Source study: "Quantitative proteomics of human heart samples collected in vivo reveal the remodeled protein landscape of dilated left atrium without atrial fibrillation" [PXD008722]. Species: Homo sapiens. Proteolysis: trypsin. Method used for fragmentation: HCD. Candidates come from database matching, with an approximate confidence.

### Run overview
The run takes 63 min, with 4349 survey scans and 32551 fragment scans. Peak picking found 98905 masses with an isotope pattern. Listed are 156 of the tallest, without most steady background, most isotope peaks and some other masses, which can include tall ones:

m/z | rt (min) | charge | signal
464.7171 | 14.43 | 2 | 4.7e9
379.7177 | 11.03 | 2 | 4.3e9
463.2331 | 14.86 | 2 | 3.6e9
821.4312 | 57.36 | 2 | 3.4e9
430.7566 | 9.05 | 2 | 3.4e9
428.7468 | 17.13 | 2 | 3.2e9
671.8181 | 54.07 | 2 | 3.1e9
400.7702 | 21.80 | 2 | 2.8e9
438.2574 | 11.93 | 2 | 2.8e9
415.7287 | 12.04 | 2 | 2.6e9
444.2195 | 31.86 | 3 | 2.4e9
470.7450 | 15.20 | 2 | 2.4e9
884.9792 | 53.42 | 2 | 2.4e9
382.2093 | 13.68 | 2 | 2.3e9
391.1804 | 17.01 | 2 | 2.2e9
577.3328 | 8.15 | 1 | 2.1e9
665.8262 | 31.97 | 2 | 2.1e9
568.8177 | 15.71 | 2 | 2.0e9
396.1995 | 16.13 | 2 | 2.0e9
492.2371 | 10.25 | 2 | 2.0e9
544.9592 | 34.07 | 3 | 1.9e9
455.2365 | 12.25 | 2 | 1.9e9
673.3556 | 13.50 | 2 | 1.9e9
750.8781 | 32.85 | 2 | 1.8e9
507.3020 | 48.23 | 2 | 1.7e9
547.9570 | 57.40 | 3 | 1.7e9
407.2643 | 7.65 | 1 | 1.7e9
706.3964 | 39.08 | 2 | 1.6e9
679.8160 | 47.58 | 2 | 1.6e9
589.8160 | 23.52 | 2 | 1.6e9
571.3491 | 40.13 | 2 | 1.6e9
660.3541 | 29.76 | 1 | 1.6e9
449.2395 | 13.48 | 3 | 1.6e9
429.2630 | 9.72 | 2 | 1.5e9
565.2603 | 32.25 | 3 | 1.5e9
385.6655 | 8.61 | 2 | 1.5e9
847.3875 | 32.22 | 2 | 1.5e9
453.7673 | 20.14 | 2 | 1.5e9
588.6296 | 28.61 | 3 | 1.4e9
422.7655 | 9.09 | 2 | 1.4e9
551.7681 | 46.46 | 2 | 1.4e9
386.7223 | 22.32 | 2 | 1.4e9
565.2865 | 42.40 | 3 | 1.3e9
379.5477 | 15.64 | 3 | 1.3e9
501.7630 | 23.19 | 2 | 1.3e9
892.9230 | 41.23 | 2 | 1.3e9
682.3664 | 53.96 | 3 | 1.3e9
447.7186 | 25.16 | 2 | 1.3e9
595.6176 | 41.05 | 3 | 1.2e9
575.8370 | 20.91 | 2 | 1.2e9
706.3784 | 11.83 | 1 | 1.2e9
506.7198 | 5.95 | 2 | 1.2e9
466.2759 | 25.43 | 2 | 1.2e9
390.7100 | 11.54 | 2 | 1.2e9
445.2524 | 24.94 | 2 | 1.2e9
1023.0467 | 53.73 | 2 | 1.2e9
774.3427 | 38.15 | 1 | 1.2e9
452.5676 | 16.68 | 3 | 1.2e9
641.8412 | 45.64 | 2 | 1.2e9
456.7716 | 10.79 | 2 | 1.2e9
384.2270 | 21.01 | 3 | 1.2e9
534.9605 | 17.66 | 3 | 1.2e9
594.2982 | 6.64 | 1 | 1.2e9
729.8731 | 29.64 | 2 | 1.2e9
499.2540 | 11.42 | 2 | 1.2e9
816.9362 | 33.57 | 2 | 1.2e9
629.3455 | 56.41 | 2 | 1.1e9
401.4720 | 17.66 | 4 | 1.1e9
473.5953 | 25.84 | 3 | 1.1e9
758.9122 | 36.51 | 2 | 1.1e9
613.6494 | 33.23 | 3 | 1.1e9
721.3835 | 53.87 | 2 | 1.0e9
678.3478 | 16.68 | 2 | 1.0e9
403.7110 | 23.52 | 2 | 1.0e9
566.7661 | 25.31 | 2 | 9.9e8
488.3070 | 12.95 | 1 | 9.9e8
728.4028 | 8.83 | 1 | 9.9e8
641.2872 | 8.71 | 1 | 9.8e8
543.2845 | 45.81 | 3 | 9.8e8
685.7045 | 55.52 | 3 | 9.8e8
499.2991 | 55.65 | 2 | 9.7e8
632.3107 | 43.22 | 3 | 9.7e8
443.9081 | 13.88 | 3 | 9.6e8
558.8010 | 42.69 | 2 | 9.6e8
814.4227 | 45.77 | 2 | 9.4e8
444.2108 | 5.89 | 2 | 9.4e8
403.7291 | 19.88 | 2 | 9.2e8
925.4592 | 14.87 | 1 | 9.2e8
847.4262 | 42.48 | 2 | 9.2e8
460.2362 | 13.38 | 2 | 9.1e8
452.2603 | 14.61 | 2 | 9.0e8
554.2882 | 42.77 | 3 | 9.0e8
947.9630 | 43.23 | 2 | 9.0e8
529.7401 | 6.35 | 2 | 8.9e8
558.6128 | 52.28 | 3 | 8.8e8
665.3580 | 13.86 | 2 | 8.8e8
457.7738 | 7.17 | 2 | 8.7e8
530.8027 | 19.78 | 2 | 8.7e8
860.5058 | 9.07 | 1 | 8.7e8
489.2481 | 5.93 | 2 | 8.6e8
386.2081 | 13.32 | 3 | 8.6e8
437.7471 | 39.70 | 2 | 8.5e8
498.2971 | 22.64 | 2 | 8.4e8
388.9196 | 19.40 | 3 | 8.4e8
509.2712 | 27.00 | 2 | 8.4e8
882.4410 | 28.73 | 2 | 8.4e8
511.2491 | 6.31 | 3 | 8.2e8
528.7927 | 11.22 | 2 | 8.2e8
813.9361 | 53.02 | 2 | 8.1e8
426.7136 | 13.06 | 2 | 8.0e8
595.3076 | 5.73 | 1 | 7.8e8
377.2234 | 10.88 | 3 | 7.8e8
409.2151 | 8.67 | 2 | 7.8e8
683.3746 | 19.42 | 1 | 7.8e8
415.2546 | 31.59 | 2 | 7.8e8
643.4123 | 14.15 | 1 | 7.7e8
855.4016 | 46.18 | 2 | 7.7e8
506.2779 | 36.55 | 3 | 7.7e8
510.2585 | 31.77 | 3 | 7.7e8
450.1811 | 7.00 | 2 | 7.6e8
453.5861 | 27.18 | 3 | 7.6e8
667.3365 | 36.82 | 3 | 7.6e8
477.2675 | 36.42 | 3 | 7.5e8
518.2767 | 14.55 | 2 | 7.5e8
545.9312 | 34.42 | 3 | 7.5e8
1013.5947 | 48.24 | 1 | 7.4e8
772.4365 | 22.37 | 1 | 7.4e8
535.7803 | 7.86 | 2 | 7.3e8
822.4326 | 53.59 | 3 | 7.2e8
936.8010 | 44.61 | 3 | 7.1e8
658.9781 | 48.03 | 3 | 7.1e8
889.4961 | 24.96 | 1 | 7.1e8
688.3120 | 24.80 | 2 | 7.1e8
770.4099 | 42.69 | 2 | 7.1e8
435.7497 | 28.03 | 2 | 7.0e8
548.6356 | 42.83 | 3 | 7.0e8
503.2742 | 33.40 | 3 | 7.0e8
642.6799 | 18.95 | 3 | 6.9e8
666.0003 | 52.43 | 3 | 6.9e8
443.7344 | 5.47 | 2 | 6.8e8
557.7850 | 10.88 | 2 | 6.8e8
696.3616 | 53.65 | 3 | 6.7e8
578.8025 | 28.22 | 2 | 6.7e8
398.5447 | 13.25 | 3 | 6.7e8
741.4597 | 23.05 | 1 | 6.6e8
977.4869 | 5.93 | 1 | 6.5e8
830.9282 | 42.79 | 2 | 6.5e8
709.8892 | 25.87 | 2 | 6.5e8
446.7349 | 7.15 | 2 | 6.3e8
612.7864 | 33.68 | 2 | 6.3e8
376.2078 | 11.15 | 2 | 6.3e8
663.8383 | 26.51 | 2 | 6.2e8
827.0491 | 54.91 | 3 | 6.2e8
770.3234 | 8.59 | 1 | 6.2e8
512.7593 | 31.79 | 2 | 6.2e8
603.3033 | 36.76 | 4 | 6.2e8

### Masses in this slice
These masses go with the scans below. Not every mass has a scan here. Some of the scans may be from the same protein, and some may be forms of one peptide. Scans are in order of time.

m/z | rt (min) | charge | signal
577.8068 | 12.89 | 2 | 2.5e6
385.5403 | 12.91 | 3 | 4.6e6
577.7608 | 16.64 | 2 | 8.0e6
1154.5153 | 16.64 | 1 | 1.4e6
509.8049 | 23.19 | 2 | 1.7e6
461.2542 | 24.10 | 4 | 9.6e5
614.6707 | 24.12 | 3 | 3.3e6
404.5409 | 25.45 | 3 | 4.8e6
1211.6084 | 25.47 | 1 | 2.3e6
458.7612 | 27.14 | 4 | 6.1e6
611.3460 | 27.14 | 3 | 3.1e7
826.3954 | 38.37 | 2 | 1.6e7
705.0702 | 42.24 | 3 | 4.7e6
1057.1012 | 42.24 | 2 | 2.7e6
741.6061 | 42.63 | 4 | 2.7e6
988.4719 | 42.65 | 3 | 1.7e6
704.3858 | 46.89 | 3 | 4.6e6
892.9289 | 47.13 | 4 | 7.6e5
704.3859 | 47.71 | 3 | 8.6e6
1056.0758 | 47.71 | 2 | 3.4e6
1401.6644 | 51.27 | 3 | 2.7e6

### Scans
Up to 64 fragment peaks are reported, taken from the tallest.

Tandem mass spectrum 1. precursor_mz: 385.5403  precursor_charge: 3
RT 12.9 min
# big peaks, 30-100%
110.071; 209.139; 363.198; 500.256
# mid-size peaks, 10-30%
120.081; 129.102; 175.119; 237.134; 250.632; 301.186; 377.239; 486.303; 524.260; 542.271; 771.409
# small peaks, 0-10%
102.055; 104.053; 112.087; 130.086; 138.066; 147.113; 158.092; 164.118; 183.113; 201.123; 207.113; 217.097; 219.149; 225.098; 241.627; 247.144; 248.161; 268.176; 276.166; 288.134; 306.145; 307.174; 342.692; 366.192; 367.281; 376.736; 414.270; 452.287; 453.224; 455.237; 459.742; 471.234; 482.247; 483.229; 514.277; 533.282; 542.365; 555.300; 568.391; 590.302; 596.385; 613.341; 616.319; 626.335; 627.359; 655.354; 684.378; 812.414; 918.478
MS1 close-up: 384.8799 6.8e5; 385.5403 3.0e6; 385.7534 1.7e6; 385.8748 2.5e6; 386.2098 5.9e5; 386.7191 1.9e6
Matched peaks: [(110.071, "imm. H"), (112.087, "imm. R-NH3"), (120.081, "imm. F"), (158.092, "y1-NH3"), (175.119, "y1"), (209.139, "a2"), (219.149, "VF-CO internal"), (225.098, "HS internal"), (237.134, "b2"), (241.627, "y4-H2O++"), (247.144, "VF internal"), (250.632, "y4++"), (276.166, "y2"), (288.134, "FSA-H2O internal"), (306.145, "FSA internal"), (307.174, "y5++"), (342.692, "y6++"), (363.198, "y3"), (366.192, "b3-H2O"), (453.224, "b4-H2O"), (459.742, "y8++"), (471.234, "b4"), (482.247, "y4-H2O"), (483.229, "y4-NH3"), (500.256, "y4"), (514.277, "a5"), (524.260, "b5-H2O"), (542.271, "b5"), (613.341, "y5"), (627.359, "a6"), (655.354, "b6"), (684.378, "y6"), (771.409, "y7"), (918.478, "y8")]
Matches:
1. HVFSAIHSTR (firm)

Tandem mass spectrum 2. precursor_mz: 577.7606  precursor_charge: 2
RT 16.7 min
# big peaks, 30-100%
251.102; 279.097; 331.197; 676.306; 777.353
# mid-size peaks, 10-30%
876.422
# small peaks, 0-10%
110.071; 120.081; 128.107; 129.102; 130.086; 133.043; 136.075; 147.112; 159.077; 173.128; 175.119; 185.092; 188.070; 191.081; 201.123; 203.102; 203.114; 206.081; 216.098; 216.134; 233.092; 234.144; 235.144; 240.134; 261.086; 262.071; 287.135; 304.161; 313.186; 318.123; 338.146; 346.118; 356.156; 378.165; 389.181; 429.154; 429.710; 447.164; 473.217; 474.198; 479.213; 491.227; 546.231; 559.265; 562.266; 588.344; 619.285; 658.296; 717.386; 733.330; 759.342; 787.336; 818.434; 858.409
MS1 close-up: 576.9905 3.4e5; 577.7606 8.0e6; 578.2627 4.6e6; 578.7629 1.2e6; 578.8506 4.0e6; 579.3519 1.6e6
Matched peaks: [(129.102, "y1-H2O"), (130.086, "y1-NH3"), (133.043, "imm. C(cam)"), (136.075, "imm. Y"), (147.112, "y1"), (159.077, "TG internal"), (173.128, "VT-CO internal"), (185.092, "PS internal"), (201.123, "VT internal"), (216.098, "TGG internal"), (216.134, "y2-H2O"), (234.144, "y2"), (251.102, "a2"), (261.086, "b2-H2O"), (279.097, "b2"), (287.135, "TGGA internal"), (313.186, "y3-H2O"), (331.197, "y3"), (346.118, "GGAC[Carbamidomethyl] internal"), (378.165, "b3"), (389.181, "y8++"), (429.710, "y9-H2O++"), (473.217, "y4-H2O"), (474.198, "y4-NH3"), (479.213, "b4"), (491.227, "y4"), (562.266, "y5"), (619.285, "y6"), (658.296, "y7-H2O"), (676.306, "y7"), (759.342, "y8-H2O"), (777.353, "y8"), (858.409, "y9-H2O"), (876.422, "y9")]
Matches:
1. DYVTGGAC[Carbamidomethyl]PSK (firm)

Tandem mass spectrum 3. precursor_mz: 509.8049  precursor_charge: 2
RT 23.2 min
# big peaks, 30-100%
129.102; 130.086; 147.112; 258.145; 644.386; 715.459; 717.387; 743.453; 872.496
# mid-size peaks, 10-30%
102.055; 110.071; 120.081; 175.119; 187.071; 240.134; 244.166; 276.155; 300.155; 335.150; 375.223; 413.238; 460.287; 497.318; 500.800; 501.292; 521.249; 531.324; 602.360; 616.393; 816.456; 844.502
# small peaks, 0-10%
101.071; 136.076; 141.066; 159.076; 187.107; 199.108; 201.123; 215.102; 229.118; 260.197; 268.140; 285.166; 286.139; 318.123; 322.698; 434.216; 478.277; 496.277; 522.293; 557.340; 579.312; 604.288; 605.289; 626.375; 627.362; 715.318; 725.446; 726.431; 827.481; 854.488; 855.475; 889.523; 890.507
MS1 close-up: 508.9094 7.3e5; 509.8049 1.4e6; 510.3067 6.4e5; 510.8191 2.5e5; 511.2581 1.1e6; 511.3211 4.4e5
Matched peaks: [(101.071, "a1"), (102.055, "imm. E"), (120.081, "imm. F"), (129.102, "y1-H2O"), (130.086, "y1-NH3"), (147.112, "y1"), (201.123, "VE-CO internal"), (229.118, "VE internal"), (258.145, "y2-H2O"), (268.140, "b2-NH3"), (276.155, "y2"), (285.166, "b2"), (322.698, "b5++"), (375.223, "y3"), (497.318, "b4"), (500.800, "parent-H2O++"), (501.292, "parent-NH3++"), (522.293, "y4"), (616.393, "a5"), (626.375, "b5-H2O"), (627.362, "b5-NH3"), (644.386, "b5"), (715.459, "a6"), (725.446, "b6-H2O"), (726.431, "b6-NH3"), (743.453, "b6"), (844.502, "a7"), (854.488, "b7-H2O"), (855.475, "b7-NH3"), (872.496, "b7")]
Matches:
1. QRVLFVEK (firm)

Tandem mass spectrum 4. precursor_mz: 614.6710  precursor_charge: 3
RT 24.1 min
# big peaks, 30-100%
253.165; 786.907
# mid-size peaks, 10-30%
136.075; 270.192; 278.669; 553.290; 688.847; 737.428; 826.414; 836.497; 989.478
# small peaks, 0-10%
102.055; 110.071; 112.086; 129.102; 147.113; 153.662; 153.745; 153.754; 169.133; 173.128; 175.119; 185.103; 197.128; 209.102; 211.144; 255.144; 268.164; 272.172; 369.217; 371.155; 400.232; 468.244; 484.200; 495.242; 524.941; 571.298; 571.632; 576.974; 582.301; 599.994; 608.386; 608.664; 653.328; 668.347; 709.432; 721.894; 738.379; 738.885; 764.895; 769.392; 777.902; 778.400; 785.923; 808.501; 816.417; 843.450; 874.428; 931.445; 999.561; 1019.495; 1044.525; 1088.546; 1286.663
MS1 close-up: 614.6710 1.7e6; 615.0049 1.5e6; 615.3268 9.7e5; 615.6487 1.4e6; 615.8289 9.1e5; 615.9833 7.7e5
Matched peaks: [(102.055, "imm. E"), (112.086, "imm. R-NH3"), (136.075, "imm. Y"), (169.133, "PV-CO internal"), (175.119, "y1"), (197.128, "PV internal"), (253.165, "b2-NH3"), (255.144, "y2-NH3"), (268.164, "PVA internal"), (270.192, "b2"), (272.172, "y2"), (278.669, "y4++"), (369.217, "b7++"), (400.232, "y3"), (468.244, "PVAAE internal"), (495.242, "y8-NH3++"), (524.941, "y14+++"), (553.290, "y9++"), (576.974, "y15+++"), (608.386, "b6"), (608.664, "parent-H2O+++"), (653.328, "y11++"), (668.347, "y5-NH3"), (688.847, "y12++"), (709.432, "a7"), (721.894, "b13++"), (737.428, "b7"), (738.379, "y13++"), (738.885, "y13++ 13C"), (769.392, "y6-NH3"), (777.902, "y14-H2O++"), (778.400, "y14-NH3++"), (785.923, "b14++"), (786.907, "y14++"), (808.501, "a8"), (826.414, "y7-NH3"), (836.497, "b8"), (843.450, "y7"), (989.478, "y8-NH3"), (999.561, "b9"), (1088.546, "y9-NH3"), (1286.663, "b12")]
Matches:
1. LRPVAAEVYGTERQPR (firm)

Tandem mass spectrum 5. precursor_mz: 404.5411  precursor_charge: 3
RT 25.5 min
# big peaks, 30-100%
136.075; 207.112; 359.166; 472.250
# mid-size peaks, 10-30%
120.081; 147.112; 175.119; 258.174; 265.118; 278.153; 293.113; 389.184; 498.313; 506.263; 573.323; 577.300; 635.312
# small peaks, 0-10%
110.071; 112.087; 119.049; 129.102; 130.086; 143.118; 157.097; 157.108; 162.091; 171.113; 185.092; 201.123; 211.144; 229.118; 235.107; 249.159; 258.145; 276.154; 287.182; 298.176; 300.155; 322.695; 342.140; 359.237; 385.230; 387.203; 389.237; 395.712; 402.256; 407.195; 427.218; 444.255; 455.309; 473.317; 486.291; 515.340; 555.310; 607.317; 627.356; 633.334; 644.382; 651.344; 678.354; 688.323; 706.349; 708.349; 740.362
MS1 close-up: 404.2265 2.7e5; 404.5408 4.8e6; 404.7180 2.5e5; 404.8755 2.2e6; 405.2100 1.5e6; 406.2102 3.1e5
Matched peaks: [(112.087, "imm. R-NH3"), (129.102, "y1-H2O"), (130.086, "y1-NH3"), (136.075, "imm. Y"), (143.118, "AV-CO internal"), (147.112, "y1"), (171.113, "AV internal"), (201.123, "DL-CO internal"), (207.112, "YA-CO internal"), (229.118, "DL internal"), (235.107, "YA internal"), (278.153, "y2"), (300.155, "AVE internal"), (342.140, "b3-NH3"), (359.166, "b3"), (389.184, "y3-H2O"), (407.195, "y3"), (444.255, "a4"), (472.250, "b4"), (506.263, "y4"), (577.300, "y5"), (607.317, "a5"), (635.312, "b5"), (678.354, "a6"), (706.349, "b6"), (740.362, "y6")]
Matches:
1. RSDLYAVEMK (firm)

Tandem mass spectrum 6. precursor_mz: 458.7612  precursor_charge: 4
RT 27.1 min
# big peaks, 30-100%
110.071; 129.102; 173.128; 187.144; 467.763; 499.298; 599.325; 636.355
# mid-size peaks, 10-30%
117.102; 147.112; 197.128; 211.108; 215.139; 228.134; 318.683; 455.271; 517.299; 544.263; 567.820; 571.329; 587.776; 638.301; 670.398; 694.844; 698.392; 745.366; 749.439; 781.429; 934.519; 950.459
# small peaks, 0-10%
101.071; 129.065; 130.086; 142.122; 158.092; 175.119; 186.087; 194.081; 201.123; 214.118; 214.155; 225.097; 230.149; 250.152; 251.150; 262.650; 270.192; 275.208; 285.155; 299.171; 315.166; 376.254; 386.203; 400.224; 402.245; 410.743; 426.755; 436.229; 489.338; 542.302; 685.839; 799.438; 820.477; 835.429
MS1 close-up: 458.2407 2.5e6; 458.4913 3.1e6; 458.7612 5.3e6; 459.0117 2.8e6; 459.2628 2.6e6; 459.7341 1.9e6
Matched peaks: [(101.071, "imm. Q"), (110.071, "imm. H"), (158.092, "y1-NH3"), (173.128, "VT-CO internal"), (175.119, "y1"), (186.087, "QG internal"), (201.123, "VT internal"), (214.118, "VN internal"), (250.152, "y5++"), (251.150, "LH internal"), (262.650, "b5-H2O++"), (270.192, "b2"), (285.155, "VNA internal"), (299.171, "LQG internal"), (315.166, "TVN internal"), (318.683, "y6++"), (386.203, "LQGS internal"), (400.224, "b8++"), (402.245, "y4"), (410.743, "y8++"), (436.229, "NALH internal"), (455.271, "b4"), (467.763, "y9++"), (499.298, "y5"), (517.299, "y10++"), (542.302, "b5"), (567.820, "y11++"), (571.329, "a6"), (599.325, "b6"), (636.355, "y6"), (670.398, "a7"), (698.392, "b7"), (749.439, "y7"), (781.429, "b8-H2O"), (799.438, "b8"), (820.477, "y8"), (934.519, "y9")]
Matches:
1. RLQGSGVTVNALHPGVAR (firm)
Probably co-isolated: VQITLTSHDC[Carbamidomethyl]GELTKK [z=4] - y1 147.112, b2 228.134, y2 275.208, y3 376.254, y4 489.338, y7 835.429, y8 950.459

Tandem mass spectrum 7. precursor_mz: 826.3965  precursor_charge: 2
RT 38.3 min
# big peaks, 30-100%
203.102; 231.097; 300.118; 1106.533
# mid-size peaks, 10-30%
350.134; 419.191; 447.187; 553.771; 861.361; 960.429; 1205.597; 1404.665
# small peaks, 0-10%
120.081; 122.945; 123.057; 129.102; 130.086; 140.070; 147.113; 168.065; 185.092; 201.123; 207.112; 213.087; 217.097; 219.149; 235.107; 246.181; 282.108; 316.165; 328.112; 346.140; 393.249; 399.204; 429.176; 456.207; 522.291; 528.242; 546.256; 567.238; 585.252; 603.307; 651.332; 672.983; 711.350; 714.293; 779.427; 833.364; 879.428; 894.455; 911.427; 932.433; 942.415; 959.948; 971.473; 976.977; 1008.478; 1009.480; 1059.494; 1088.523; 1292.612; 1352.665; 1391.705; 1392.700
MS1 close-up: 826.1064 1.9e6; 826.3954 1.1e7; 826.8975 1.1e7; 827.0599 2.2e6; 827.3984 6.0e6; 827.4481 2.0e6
Matched peaks: no ion series assigned
Matches: none found

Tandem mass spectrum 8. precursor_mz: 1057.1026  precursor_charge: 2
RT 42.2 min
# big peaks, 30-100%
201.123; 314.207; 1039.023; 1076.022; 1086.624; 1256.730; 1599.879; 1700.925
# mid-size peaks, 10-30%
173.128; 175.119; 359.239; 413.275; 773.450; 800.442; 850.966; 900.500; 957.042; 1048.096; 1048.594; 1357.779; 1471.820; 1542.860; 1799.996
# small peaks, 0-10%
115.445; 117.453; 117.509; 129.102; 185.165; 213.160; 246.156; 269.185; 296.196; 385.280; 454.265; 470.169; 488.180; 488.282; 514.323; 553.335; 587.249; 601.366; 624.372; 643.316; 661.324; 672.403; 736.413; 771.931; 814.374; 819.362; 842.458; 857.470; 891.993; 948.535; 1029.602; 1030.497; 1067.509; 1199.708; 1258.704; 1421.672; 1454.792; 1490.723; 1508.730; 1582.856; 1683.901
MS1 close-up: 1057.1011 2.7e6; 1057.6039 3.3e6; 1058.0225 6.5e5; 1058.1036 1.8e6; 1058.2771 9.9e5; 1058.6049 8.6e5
Matched peaks: [(173.128, "a2"), (175.119, "y1"), (185.165, "VI-CO internal"), (201.123, "b2"), (213.160, "VI internal"), (246.156, "y2"), (296.196, "b3-H2O"), (314.207, "b3"), (359.239, "y3"), (385.280, "a4"), (413.275, "b4"), (488.282, "y4"), (514.323, "b5"), (553.335, "b6-H2O"), (601.366, "y5"), (624.372, "b7-H2O"), (672.403, "y6"), (736.413, "y14++"), (771.931, "y15++"), (773.450, "y7"), (800.442, "y16++"), (842.458, "y17-NH3++"), (850.966, "y17++"), (857.470, "b9"), (891.993, "y18-NH3++"), (900.500, "y18++"), (948.535, "y19-NH3++"), (957.042, "y19++"), (1029.602, "y9"), (1048.096, "parent-H2O++"), (1048.594, "parent-NH3++"), (1086.624, "y10"), (1199.708, "y11"), (1256.730, "y12"), (1357.779, "y13"), (1454.792, "y14-NH3"), (1471.820, "y14"), (1542.860, "y15"), (1582.856, "y16-NH3"), (1599.879, "y16"), (1683.901, "y17-NH3"), (1700.925, "y17"), (1799.996, "y18")]
Matches:
1. TVIVTGANTGIGKQTALELAR (firm)

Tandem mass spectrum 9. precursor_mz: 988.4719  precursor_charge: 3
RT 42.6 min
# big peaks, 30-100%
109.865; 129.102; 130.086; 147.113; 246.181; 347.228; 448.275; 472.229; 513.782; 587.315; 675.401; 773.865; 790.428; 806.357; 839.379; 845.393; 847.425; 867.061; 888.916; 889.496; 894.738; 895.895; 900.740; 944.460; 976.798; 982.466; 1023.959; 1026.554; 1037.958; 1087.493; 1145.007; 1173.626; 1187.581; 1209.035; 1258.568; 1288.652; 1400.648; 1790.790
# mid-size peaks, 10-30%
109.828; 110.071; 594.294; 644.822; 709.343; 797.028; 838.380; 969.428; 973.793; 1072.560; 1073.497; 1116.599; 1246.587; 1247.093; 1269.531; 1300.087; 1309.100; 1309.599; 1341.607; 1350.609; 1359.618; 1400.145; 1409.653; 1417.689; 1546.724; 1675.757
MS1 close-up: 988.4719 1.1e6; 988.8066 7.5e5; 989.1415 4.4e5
Matched peaks: [(110.071, "imm. H"), (129.102, "y1-H2O"), (130.086, "y1-NH3"), (147.113, "y1"), (246.181, "y2"), (347.228, "y3"), (448.275, "y4"), (472.229, "b3"), (513.782, "y9++"), (587.315, "y10++"), (594.294, "b9++"), (644.822, "b10++"), (675.401, "y6"), (709.343, "b11++"), (773.865, "b12++"), (790.428, "y7"), (838.380, "b13++"), (845.393, "b6"), (888.916, "y15++"), (889.496, "y8"), (895.895, "b14++"), (944.460, "b7"), (969.428, "b15++"), (982.466, "parent-H2O+++"), (1026.554, "y9"), (1037.958, "b16++"), (1072.560, "b8"), (1087.493, "b17++"), (1145.007, "b18++"), (1173.626, "y10"), (1187.581, "b9"), (1209.035, "b19++"), (1246.587, "y21++"), (1247.093, "y21++ 13C"), (1258.568, "b20++"), (1300.087, "b21-H2O++"), (1309.100, "b21++"), (1309.599, "b21++ 13C"), (1350.609, "b22-H2O++"), (1359.618, "b22++"), (1400.145, "b23-H2O++"), (1400.648, "b11-NH3"), (1546.724, "b12"), (1675.757, "b13"), (1790.790, "b14")]
Matches:
1. WERPFEVKDTEEEDFHVDQVTTVK (firm)

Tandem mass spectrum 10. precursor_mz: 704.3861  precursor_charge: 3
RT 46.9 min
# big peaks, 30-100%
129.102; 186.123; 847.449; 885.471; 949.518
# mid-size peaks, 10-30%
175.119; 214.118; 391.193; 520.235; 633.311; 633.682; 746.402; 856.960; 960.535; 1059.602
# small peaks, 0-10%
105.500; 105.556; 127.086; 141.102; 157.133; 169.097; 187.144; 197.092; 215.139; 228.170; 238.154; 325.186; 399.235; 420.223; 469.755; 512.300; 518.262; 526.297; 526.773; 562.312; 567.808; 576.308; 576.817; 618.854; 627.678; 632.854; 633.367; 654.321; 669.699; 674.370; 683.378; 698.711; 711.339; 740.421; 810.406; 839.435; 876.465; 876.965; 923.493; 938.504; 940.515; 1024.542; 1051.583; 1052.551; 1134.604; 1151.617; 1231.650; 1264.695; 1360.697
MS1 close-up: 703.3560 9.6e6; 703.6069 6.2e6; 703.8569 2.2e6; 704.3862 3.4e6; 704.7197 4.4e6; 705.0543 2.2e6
Matched peaks: [(175.119, "y1"), (186.123, "a2"), (187.144, "LT-CO internal"), (197.092, "b2-NH3"), (214.118, "b2"), (215.139, "LT internal"), (228.170, "VK internal"), (325.186, "b3-NH3"), (391.193, "y3"), (399.235, "b4"), (518.262, "b10-NH3++"), (520.235, "y4"), (526.773, "b10++"), (576.308, "b11++"), (632.854, "b12++"), (654.321, "PVREGD internal"), (674.370, "b13-H2O++"), (683.378, "b13++"), (698.711, "parent-NH3+++"), (746.402, "y6"), (847.449, "y7"), (856.960, "y15++"), (876.465, "y16-H2O++"), (876.965, "y16-NH3++"), (885.471, "y16++"), (940.515, "y17-H2O++"), (949.518, "y17++"), (960.535, "y8"), (1052.551, "b10"), (1059.602, "y9"), (1151.617, "b11"), (1231.650, "y11"), (1264.695, "b12"), (1360.697, "y12")]
Matches:
1. NVKGPVREGDVLTLLESER (firm)

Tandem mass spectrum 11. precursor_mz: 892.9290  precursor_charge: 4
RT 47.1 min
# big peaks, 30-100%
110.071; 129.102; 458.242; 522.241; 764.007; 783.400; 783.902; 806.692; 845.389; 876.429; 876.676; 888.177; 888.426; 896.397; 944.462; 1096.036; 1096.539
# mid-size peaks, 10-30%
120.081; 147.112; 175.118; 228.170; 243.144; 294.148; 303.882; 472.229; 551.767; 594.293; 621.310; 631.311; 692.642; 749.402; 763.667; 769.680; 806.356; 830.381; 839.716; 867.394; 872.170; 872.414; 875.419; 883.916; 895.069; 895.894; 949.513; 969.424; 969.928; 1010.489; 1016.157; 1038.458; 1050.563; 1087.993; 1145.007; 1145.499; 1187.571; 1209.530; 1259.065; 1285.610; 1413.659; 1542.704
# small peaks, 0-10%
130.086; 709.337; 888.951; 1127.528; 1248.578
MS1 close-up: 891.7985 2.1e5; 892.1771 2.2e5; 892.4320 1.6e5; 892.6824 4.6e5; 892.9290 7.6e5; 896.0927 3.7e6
Matched peaks: [(110.071, "imm. H"), (120.081, "imm. F"), (129.102, "y1-H2O"), (130.086, "y1-NH3"), (147.112, "y1"), (294.148, "y2"), (458.242, "y4-CH4SO"), (472.229, "b3"), (522.241, "y4"), (594.293, "b9++"), (621.310, "y5"), (631.311, "y16+++"), (709.337, "b11++"), (749.402, "y6"), (763.667, "b18+++"), (764.007, "b18+++ 13C"), (806.692, "b19+++"), (839.716, "b20+++"), (845.389, "b6"), (876.429, "parent-CH4SO++++"), (876.676, "parent-CH4SO++++ 13C"), (888.177, "parent-NH3++++"), (888.426, "parent-NH3++++ 13C"), (888.951, "y15++"), (895.894, "b14++"), (896.397, "b14++ 13C"), (944.462, "b7"), (949.513, "y8"), (969.424, "b15++"), (969.928, "b15++ 13C"), (1050.563, "y9"), (1127.528, "y28+++"), (1145.007, "b18++"), (1145.499, "b18++ 13C"), (1187.571, "b9"), (1209.530, "b19++"), (1259.065, "b20++")]
Matches:
1. WERPFEVKDTEEEDFHVDQ[Deamidated]VTTVKVPMM[Oxidation]K as its M+2 isotope (fair)
2. WERPFEVKDTEEEDFHVDQVTTVKVPMM[Oxidation]K as its M+3 isotope (speculative)

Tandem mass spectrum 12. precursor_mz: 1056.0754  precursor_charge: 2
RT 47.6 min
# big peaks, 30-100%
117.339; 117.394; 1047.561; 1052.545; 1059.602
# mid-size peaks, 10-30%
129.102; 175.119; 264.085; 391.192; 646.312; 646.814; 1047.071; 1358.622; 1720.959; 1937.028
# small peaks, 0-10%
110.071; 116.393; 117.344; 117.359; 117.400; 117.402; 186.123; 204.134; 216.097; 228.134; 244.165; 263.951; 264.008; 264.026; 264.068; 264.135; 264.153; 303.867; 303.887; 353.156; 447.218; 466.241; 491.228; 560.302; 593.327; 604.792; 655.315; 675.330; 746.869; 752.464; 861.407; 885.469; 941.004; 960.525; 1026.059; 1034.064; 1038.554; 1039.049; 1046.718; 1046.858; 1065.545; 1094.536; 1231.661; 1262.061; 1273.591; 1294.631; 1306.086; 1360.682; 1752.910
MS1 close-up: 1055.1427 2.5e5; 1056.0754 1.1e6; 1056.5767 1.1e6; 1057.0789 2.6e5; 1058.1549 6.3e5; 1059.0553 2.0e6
Same neutral mass as scan 10, at another charge. Shared peaks include scan 10's b10, y1, y3, y8, y9, y11, y12 and y16++.
Matched peaks: [(175.119, "y1"), (186.123, "a2"), (391.192, "y3"), (885.469, "y16++"), (941.004, "y17-NH3++"), (960.525, "y8"), (1047.071, "parent-H2O++"), (1047.561, "parent-NH3++"), (1052.545, "b10"), (1059.602, "y9"), (1231.661, "y11"), (1360.682, "y12"), (1720.959, "b16"), (1752.910, "y16-NH3"), (1937.028, "b18")]
Matches:
1. NVKGPVREGDVLTLLESER (good)

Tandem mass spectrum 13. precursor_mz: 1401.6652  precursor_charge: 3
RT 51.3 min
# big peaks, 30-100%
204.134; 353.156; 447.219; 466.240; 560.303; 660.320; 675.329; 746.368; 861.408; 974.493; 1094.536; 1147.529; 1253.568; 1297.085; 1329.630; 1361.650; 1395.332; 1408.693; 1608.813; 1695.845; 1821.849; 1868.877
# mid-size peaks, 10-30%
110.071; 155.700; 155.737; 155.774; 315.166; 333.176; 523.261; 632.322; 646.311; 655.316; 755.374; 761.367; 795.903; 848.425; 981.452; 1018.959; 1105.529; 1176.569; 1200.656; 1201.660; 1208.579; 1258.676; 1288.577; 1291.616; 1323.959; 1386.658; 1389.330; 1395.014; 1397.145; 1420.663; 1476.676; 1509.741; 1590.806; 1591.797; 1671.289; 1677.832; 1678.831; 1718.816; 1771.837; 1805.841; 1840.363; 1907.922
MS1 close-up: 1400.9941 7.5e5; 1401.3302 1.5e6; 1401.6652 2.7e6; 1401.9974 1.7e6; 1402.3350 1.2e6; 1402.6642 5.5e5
Matched peaks: [(110.071, "imm. H"), (204.134, "y2"), (315.166, "y3-H2O"), (333.176, "y3"), (353.156, "b3"), (447.219, "y4"), (466.240, "b4"), (523.261, "b5"), (560.303, "y5"), (632.322, "a6"), (646.311, "b12-H2O++"), (655.316, "b12++"), (660.320, "b6"), (675.329, "y6"), (746.368, "b14-H2O++"), (755.374, "b14++"), (761.367, "b7"), (795.903, "b15-H2O++"), (848.425, "b16++"), (861.408, "y7"), (974.493, "y8"), (981.452, "b9"), (1018.959, "y19++"), (1094.536, "b10"), (1105.529, "y9"), (1147.529, "y22++"), (1176.569, "y10"), (1208.579, "b11"), (1253.568, "y24++"), (1288.577, "y25-NH3++"), (1291.616, "b12-H2O"), (1297.085, "y25++"), (1361.650, "y12"), (1397.145, "y27++"), (1408.693, "b13"), (1420.663, "b28++"), (1476.676, "y13"), (1509.741, "b14"), (1590.806, "b15-H2O"), (1591.797, "b15-NH3"), (1608.813, "b15"), (1677.832, "b16-H2O"), (1678.831, "b16-H2O 13C"), (1695.845, "b16"), (1718.816, "y16"), (1805.841, "y17"), (1868.877, "b36-H2O++"), (1907.922, "b18")]
Matches:
1. TNHIGHTGYLNTVTVSPDGSLC[Carbamidomethyl]ASGGKDGQAMLWDLNEGK as its M+2 isotope (firm)

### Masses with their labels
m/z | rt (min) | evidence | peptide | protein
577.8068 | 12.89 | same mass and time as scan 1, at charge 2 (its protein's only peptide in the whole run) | HVFSAIHSTR | PHKA2 (rests on one peptide)
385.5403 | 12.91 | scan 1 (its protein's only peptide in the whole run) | HVFSAIHSTR | PHKA2 (rests on one peptide)
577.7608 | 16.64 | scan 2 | DYVTGGAC[Carbamidomethyl]PSK | RDH13
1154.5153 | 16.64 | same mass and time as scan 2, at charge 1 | DYVTGGAC[Carbamidomethyl]PSK | RDH13
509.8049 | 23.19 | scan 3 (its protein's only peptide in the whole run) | QRVLFVEK | MRPL33 (rests on one peptide)
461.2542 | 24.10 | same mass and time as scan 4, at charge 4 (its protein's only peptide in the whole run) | LRPVAAEVYGTERQPR | LTF (rests on one peptide)
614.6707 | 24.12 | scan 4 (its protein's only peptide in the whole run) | LRPVAAEVYGTERQPR | LTF (rests on one peptide)
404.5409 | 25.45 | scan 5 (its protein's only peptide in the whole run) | RSDLYAVEMK | NIT2 (rests on one peptide)
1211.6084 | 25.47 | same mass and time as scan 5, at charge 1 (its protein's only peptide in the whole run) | RSDLYAVEMK | NIT2 (rests on one peptide)
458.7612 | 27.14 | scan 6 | RLQGSGVTVNALHPGVAR | RDH13
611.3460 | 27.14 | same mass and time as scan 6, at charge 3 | RLQGSGVTVNALHPGVAR | RDH13
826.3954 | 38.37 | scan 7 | unknown | -
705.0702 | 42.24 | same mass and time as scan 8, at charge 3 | TVIVTGANTGIGKQTALELAR | RDH13
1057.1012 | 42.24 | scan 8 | TVIVTGANTGIGKQTALELAR | RDH13
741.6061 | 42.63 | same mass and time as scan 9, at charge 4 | WERPFEVKDTEEEDFHVDQVTTVK | SERPINA1
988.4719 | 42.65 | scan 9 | WERPFEVKDTEEEDFHVDQVTTVK | SERPINA1
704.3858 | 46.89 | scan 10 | NVKGPVREGDVLTLLESER | RPS28
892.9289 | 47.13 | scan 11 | WERPFEVKDTEEEDFHVDQ[Deamidated]VTTVKVPMM[Oxidation]K as its M+2 isotope (uncertain) | SERPINA1
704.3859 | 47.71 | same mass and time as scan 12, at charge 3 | NVKGPVREGDVLTLLESER | RPS28
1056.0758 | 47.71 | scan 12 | NVKGPVREGDVLTLLESER | RPS28
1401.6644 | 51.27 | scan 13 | TNHIGHTGYLNTVTVSPDGSLC[Carbamidomethyl]ASGGKDGQAMLWDLNEGK as its M+2 isotope | RACK1

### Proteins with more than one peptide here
- Scans 2, 6 and 8: 3 peptides of Retinol dehydrogenase 13 (RDH13, Q8NBN7). These scans cover residues 23-33, 40-60 and 217-234 of its 331 residues.
- Scans 9 and 11: 2 peptides of Alpha-1-antitrypsin (SERPINA1, P01009). These scans cover residues 218-246 of its 418 residues.